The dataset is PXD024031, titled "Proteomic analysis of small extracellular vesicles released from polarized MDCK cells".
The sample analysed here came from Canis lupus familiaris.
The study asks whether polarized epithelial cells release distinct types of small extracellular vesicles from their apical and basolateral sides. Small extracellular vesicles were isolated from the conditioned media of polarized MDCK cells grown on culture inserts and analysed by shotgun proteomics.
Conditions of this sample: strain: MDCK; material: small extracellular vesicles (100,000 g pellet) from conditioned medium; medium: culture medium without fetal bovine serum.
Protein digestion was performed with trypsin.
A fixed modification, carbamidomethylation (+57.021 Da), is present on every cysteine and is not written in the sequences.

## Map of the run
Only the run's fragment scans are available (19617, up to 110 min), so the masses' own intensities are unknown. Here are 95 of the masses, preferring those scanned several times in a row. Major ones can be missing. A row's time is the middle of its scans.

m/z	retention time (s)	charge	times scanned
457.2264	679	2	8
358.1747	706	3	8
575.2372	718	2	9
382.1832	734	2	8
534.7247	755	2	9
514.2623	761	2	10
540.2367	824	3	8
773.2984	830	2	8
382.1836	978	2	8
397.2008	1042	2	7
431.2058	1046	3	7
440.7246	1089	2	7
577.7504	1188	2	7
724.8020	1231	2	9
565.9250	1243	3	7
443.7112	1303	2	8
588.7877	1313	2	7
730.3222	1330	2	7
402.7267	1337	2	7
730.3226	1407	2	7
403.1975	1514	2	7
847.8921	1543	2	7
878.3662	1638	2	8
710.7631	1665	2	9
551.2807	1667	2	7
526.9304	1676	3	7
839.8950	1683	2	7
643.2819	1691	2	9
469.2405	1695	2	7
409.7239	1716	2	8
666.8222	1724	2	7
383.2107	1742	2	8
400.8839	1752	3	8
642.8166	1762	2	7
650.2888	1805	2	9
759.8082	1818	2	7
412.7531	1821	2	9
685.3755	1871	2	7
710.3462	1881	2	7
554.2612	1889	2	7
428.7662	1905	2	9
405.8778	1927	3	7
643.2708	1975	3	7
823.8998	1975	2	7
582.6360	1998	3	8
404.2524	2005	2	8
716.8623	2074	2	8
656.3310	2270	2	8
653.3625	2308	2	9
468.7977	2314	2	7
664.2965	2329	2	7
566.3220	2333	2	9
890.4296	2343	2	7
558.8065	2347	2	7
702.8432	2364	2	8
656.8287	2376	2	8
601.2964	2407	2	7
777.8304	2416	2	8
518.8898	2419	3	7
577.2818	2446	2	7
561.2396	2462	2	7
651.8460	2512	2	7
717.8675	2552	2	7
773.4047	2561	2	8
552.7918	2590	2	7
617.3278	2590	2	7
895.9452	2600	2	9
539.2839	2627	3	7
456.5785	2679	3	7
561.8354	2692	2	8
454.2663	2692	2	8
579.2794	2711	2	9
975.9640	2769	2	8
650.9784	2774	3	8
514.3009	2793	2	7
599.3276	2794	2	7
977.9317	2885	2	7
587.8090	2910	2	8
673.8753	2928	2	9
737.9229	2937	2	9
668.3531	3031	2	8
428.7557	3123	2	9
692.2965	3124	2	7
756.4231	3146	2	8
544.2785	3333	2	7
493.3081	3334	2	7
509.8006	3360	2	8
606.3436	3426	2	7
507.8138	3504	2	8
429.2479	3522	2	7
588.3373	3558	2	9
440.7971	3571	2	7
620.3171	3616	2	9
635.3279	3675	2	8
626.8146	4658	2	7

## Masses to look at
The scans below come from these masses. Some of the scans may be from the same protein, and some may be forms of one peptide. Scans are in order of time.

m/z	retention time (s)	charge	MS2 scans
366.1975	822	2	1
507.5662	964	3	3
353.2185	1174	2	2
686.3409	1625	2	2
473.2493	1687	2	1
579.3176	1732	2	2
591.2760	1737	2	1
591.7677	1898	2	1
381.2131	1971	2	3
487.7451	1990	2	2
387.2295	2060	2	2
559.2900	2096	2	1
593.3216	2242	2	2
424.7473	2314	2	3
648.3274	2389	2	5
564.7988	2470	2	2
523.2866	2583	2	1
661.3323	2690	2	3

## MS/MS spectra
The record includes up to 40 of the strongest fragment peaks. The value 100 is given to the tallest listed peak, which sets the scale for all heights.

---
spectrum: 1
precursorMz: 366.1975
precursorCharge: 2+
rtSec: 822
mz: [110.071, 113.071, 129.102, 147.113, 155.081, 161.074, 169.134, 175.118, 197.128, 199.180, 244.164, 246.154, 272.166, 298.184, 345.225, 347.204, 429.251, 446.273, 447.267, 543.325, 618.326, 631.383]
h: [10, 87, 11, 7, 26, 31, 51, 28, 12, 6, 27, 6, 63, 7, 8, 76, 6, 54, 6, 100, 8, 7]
Ions assigned: 543.325 (y5), 347.204 (y3), 272.166 (y5²⁺), 446.273 (y4), 169.134 (internal PV-CO), 161.074 (a2), 175.118 (y1), 197.128 (internal PV), 246.154 (y2)
Best match: GMPVTAR
Reliability: 95%

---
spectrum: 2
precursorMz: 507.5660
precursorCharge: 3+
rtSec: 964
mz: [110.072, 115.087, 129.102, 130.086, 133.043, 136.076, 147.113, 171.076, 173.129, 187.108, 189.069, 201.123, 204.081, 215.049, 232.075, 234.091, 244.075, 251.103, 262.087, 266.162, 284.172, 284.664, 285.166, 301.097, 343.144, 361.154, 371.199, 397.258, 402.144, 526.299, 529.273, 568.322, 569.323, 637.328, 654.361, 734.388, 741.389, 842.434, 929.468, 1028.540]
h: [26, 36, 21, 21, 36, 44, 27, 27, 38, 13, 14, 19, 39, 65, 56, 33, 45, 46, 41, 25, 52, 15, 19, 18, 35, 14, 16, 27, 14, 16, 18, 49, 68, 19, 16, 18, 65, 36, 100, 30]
Ions assigned: 929.468 (y8), 741.389 (y6), 232.075 (b2), 284.172 (y2), 244.075 (internal CT-H2O), 262.087 (internal CT), 204.081 (a2), 173.129 (internal TV-CO), 842.434 (y7), 133.043 (imm(C(cam))), 343.144 (internal CTV-H2O), 234.091 (internal CT-CO), 1028.540 (y9), 147.113 (y1), 397.258 (y3), 110.072 (imm(H)), 266.162 (y2-H2O), 129.102 (y1-H2O), 130.086 (y1-NH3), 201.123 (internal TV), 637.328 (y5-NH3), 526.299 (y4), 371.199 (y6²⁺), 654.361 (y5), 361.154 (internal CTV), 187.108 (internal VS)
Best match: ACCTVSTSQELHK
Reliability: 99%

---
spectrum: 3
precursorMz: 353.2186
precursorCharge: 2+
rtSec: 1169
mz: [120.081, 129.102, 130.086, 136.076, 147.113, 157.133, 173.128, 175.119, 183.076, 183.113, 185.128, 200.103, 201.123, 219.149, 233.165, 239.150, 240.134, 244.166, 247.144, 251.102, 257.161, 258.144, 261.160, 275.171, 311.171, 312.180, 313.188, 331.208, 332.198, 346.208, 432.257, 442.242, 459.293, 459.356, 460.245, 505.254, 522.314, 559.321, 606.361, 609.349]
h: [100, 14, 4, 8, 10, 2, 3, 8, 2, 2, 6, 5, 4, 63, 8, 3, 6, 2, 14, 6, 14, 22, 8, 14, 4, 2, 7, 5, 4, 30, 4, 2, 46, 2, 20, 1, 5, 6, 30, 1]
Ions assigned: 120.081 (imm(F)), 219.149 (a2), 459.293 (y5), 346.208 (y4), 606.361 (y6), 258.144 (y3-NH3), 129.102 (y1-H2O), 257.161 (y3-H2O), 275.171 (y3), 247.144 (b2), 147.113 (y1), 261.160 (internal FL), 233.165 (internal FL-CO), 313.188 (internal LAGA), 185.128 (internal LA), 559.321 (b6), 200.103 (internal AGA), 332.198 (internal FLA), 201.123 (y2-NH3), 130.086 (y1-NH3), 157.133 (internal LA-CO)
Best match: VFLAGAK
Reliability: 99%

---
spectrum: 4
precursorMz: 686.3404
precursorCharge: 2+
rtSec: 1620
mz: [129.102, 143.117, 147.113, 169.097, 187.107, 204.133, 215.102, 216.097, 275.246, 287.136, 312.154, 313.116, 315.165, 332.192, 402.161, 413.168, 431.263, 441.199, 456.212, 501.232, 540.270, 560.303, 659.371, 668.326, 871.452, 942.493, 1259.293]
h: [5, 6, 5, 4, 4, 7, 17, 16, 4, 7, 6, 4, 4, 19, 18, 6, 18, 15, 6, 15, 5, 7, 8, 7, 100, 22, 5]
Ions assigned: 871.452 (y8), 942.493 (y9), 332.192 (y3), 431.263 (y4), 402.161 (internal DTNA), 215.102 (b2), 216.097 (internal TN), 441.199 (internal PDVE), 501.232 (b5), 659.371 (y6), 560.303 (y5), 287.136 (internal TNA), 668.326 (internal PDVEVQ), 204.133 (y2), 312.154 (internal PDV), 413.168 (b4-NH3), 129.102 (y1-H2O), 540.270 (internal PDVEV), 147.113 (y1), 315.165 (y3-NH3), 187.107 (a2), 169.097 (internal AP)
Best match: VDTNAPDVEVQGK
Reliability: 99%

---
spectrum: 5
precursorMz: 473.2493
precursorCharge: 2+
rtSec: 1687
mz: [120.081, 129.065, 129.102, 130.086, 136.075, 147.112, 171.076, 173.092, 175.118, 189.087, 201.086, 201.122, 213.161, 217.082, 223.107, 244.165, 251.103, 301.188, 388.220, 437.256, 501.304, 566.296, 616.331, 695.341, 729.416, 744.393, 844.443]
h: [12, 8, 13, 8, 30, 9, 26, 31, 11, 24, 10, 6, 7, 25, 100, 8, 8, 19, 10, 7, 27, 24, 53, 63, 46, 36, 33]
Ions assigned: 616.331 (y6), 729.416 (y7), 844.443 (y8), 501.304 (y5), 217.082 (b2), 189.087 (a2), 301.188 (y3), 129.102 (y1-H2O), 388.220 (y4), 147.112 (y1), 130.086 (y1-NH3), 244.165 (y2), 201.122 (internal IS)
Best match: TDIDISGPK
Reliability: 99%

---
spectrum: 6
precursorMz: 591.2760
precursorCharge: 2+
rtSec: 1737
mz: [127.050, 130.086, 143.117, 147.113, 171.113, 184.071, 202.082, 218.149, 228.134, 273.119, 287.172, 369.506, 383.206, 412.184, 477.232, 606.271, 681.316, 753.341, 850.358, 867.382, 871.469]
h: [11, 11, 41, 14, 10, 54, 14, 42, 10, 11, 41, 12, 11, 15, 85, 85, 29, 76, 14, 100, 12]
Ions assigned: 867.382 (y8), 477.232 (y5), 606.271 (y6), 753.341 (y7), 184.071 (b3-H2O), 218.149 (y2), 143.117 (internal GL-CO), 412.184 (b5-NH3), 202.082 (b3), 850.358 (y8-NH3), 147.113 (y1), 127.050 (b2-H2O), 130.086 (y1-NH3), 171.113 (internal GL), 228.134 (internal LN)
Best match: GSGLNFEGSDAK
Reliability: 99%

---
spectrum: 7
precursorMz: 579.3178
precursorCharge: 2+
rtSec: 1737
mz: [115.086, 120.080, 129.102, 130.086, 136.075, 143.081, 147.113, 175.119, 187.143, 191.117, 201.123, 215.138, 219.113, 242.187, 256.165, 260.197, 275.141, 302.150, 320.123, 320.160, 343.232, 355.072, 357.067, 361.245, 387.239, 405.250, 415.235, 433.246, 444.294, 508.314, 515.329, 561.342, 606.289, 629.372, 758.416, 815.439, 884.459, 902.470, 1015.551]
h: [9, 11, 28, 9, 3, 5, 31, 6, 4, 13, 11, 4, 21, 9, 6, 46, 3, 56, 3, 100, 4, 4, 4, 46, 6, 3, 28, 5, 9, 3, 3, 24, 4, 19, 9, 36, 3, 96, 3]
Ions assigned: 902.470 (y9), 815.439 (y8), 629.372 (y6), 444.294 (y4), 115.086 (a2), 758.416 (y7), 256.165 (b3), 175.119 (y1), 143.081 (b2), 1015.551 (y10), 515.329 (y5)
Best match: AAISGENAGLVR
Reliability: 99%

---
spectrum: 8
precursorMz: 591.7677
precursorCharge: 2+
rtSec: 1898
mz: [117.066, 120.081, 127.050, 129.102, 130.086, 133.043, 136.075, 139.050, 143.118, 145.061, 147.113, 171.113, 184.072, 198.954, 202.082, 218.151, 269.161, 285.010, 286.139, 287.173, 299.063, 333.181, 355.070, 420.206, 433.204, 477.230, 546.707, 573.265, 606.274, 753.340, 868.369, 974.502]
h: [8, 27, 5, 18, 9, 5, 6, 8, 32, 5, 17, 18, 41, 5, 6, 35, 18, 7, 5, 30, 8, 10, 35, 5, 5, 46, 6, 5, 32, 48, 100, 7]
Ions assigned: 868.369 (y8), 753.340 (y7), 477.230 (y5), 184.072 (b3-H2O), 218.151 (y2), 143.118 (internal GL-CO), 606.274 (y6), 120.081 (imm(F)), 129.102 (y1-H2O), 171.113 (internal GL), 147.113 (y1), 333.181 (y3), 130.086 (y1-NH3), 117.066 (a2), 202.082 (b3), 127.050 (b2-H2O), 286.139 (internal GLD), 420.206 (y4), 145.061 (b2)
Best match: GSGLDFEGSDAK
Reliability: 99%

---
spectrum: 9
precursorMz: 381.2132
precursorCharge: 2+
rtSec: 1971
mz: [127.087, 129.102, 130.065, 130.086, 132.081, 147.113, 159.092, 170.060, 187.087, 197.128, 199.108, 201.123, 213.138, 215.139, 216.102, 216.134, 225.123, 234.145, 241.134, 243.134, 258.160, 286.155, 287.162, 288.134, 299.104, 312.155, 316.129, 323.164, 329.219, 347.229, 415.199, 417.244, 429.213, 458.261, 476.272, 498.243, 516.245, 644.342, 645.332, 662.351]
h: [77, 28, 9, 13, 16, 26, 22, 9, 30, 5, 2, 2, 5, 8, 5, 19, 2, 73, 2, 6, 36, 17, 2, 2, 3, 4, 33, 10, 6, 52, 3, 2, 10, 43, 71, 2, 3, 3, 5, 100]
Ions assigned: none
Best match: not identified

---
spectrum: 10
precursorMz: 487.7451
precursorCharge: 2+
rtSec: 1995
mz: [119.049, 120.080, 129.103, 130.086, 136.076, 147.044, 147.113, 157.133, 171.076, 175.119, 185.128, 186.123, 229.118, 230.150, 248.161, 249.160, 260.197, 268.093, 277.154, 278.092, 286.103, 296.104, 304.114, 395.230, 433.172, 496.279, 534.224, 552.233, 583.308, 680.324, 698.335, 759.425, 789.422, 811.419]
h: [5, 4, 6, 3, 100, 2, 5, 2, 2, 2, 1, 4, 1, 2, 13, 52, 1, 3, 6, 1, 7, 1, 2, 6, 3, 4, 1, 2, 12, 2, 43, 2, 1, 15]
Ions assigned: 136.076 (imm(Y)), 249.160 (a2), 698.335 (y6), 811.419 (y7), 248.161 (y2), 583.308 (y5), 286.103 (internal DST-H2O), 129.103 (y1-H2O), 395.230 (y3), 277.154 (b2), 147.113 (y1), 120.080 (imm(F)), 496.279 (y4), 130.086 (y1-NH3), 680.324 (y6-H2O), 304.114 (internal DST), 230.150 (y2-H2O), 229.118 (internal LD)
Best match: YLDSTFTK
Reliability: 99%

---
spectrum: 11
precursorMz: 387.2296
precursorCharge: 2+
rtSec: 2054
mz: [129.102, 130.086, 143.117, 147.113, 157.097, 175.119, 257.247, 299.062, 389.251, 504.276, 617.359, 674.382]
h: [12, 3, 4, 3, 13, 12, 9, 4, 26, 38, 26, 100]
Ions assigned: 674.382 (y6), 504.276 (y4), 617.359 (y5), 389.251 (y3), 157.097 (b2), 175.119 (y1), 129.102 (a2)
Best match: VGLDTLR
Reliability: 99%

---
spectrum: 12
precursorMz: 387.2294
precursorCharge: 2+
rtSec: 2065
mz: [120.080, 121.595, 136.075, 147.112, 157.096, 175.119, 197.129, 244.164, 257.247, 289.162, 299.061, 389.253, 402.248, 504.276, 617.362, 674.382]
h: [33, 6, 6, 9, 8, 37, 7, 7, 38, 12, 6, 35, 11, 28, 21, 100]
Same precursor as scan 11 and at about the same time. The peaks in common include that scan's b2, y1, y3, y4, y5 and y6.
Ions assigned: 674.382 (y6), 175.119 (y1), 389.253 (y3), 504.276 (y4), 617.362 (y5), 157.096 (b2)
Best match: VGLDTLR
Reliability: 99%

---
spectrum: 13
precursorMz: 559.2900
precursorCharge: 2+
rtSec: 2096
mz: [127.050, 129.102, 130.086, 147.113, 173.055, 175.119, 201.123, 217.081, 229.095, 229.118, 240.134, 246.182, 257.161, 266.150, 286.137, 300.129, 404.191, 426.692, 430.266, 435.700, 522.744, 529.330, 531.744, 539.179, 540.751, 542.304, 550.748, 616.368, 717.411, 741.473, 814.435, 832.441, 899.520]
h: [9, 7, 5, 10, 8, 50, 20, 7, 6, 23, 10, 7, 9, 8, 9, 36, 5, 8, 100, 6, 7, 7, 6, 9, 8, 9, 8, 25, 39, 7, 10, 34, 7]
Ions assigned: 430.266 (y4), 717.411 (y7), 832.441 (y8), 616.368 (y6), 229.118 (internal DL), 201.123 (internal DL-CO), 814.435 (y8-H2O), 147.113 (y1), 286.137 (b3), 173.055 (b2), 129.102 (y1-H2O), 217.081 (internal DT), 529.330 (y5), 246.182 (y2), 130.086 (y1-NH3)
Best match: GDLDTSVPSVK
Reliability: 99%

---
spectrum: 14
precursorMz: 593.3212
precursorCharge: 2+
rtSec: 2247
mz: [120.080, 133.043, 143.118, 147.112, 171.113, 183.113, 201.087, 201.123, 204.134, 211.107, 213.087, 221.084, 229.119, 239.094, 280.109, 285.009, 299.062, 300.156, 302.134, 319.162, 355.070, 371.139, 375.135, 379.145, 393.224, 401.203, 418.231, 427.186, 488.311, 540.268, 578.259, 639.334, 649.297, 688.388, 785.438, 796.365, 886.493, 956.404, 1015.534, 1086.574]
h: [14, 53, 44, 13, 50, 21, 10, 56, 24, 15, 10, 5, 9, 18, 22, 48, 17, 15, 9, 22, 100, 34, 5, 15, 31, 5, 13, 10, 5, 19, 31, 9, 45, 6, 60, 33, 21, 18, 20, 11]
Ions assigned: 785.438 (y7), 171.113 (b2), 143.118 (a2), 393.224 (y7²⁺), 886.493 (y8), 1015.534 (y9), 540.268 (internal PAEEL), 300.156 (b3), 147.112 (y1), 1086.574 (y10), 427.186 (internal PAEE), 639.334 (internal PAEELV), 302.134 (internal AET), 688.388 (y6), 488.311 (y4), 401.203 (b4)
Best match: VAETPAEELVK
Reliability: 99%

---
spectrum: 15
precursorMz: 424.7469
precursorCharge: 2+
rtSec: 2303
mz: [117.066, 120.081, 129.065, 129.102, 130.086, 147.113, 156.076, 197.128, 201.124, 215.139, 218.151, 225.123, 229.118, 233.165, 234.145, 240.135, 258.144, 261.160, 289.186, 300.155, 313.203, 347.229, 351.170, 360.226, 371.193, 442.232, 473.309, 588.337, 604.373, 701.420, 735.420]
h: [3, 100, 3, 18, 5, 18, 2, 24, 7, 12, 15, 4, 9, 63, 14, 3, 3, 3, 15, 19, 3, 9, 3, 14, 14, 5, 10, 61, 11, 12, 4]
Ions assigned: 120.081 (imm(F)), 233.165 (a2), 588.337 (y6), 300.155 (internal DIA), 147.113 (y1), 129.102 (y1-H2O), 289.186 (y3), 218.151 (y2), 360.226 (y4), 371.193 (internal DIAA), 701.420 (y7), 473.309 (y5), 229.118 (internal ID), 201.124 (y2-NH3), 130.086 (y1-NH3), 261.160 (b2)
Best match: FIDIAAAK
Reliability: 99%

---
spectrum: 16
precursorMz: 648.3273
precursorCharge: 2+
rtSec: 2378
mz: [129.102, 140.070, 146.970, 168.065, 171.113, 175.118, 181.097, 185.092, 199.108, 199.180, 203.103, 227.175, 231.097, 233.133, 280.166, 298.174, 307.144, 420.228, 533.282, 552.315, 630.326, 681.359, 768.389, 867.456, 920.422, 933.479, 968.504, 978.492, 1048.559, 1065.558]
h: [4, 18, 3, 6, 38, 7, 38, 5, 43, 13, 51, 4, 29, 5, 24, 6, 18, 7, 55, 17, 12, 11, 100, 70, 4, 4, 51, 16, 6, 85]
Ions assigned: 768.389 (y6), 1065.558 (y9), 867.456 (y7), 533.282 (y9²⁺), 968.504 (y8), 203.103 (a2), 199.108 (internal PT), 171.113 (internal PT-CO), 181.097 (internal PT-H2O), 231.097 (b2), 280.166 (internal PTV-H2O), 552.315 (y4), 681.359 (y5), 175.118 (y1), 298.174 (internal PTV)
Best match: TEPTVSEYTIR
Reliability: 99%

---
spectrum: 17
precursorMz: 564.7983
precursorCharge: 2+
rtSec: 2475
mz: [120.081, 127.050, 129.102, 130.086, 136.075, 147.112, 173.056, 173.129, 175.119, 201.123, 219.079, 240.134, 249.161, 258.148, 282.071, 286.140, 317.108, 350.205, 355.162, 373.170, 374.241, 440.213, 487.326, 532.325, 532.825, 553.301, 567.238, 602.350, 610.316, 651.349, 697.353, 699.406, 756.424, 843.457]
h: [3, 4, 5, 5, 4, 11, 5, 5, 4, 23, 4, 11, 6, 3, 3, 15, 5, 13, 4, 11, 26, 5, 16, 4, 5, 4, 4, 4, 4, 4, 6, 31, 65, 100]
Ions assigned: 843.457 (y8), 756.424 (y7), 699.406 (y6), 374.241 (y3), 201.123 (internal IS), 487.326 (y4), 286.140 (b3), 350.205 (y6²⁺), 147.112 (y1), 373.170 (b4), 129.102 (y1-H2O), 173.056 (b2), 130.086 (y1-NH3), 173.129 (internal IS-CO), 440.213 (internal PDIN), 355.162 (b4-H2O), 553.301 (internal PDINI), 602.350 (y5), 258.148 (a3)
Best match: GDISGPDINIK
Reliability: 99%

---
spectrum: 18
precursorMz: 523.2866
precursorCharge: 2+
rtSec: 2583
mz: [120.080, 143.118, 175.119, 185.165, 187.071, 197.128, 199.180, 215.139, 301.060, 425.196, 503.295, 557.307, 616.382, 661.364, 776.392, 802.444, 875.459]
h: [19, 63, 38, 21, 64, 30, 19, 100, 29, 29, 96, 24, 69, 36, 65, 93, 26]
Ions assigned: none
Best match: unassigned

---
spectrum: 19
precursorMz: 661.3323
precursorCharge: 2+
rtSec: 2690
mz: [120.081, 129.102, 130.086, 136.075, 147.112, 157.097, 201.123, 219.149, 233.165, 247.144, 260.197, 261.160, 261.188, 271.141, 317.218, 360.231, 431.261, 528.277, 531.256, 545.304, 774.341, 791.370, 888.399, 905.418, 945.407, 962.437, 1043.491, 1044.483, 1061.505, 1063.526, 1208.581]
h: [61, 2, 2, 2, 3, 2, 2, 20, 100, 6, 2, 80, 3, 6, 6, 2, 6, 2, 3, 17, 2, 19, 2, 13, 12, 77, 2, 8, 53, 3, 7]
Ions assigned: 233.165 (a2), 261.160 (b2), 962.437 (y9), 120.081 (imm(F)), 1061.505 (y10), 219.149 (internal FV-CO), 791.370 (y7), 545.304 (y5), 905.418 (y8), 945.407 (y9-NH3), 1044.483 (y10-NH3), 1208.581 (y11), 431.261 (y4), 271.141 (internal VGN), 247.144 (internal FV), 317.218 (y3), 531.256 (y10²⁺), 147.112 (y1), 1043.491 (y10-H2O), 129.102 (y1-H2O), 528.277 (y5-NH3), 260.197 (y2), 157.097 (internal VG), 774.341 (y7-NH3), 360.231 (b3), 130.086 (y1-NH3)
Best match: IFVGNMDNNGLK
Reliability: 99%

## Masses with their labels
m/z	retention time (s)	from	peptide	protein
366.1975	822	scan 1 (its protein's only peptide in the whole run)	GMPVTAR	PRDX6 (rests on one peptide)
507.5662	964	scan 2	ACCTVSTSQELHK	Folate receptor-like domain-containing protein (A0A8C0MV58)
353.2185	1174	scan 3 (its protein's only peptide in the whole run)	VFLAGAK	SLC7A8 (rests on one peptide)
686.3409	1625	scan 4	VDTNAPDVEVQGK	AHNAK
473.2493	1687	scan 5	TDIDISGPK	AHNAK
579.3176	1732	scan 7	AAISGENAGLVR	ITIH1
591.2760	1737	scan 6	GSGLNFEGSDAK	a variant or close relative of AHNAK
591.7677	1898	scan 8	GSGLDFEGSDAK	AHNAK
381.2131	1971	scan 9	no label	-
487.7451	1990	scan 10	YLDSTFTK	Coagulation factor V (A0A8C0PAQ0)
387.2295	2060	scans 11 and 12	VGLDTLR	a variant or close relative of DLA class I histocompatibility antigen, A9/A9 alpha chain (P18466)
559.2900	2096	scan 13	GDLDTSVPSVK	AHNAK
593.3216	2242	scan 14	VAETPAEELVK	A kinase-anchoring proteins AKAP-5 and AKAP-12 calmodulin (CaM)-binding domain-containing protein (A0A8C0MW20)
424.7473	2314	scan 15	FIDIAAAK	DnaJ homolog subfamily C member 3 (A0A8C0NLY2)
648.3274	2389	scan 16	TEPTVSEYTIR	DnaJ homolog subfamily C member 3 (A0A8C0NLY2)
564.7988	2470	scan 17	GDISGPDINIK	AHNAK
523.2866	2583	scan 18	no label	-
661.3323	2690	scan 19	IFVGNMDNNGLK	MFGE8

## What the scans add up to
- Scans 4, 5, 6, 8, 13 and 17: 6 peptides of AHNAK nucleoprotein (AHNAK, A0A8C0MJ24) or of its close relatives.
- Scans 15 and 16: 2 peptides of DnaJ homolog subfamily C member 3 (A0A8C0NLY2). These scans cover residues 608-618 and 750-757 of its 815 residues.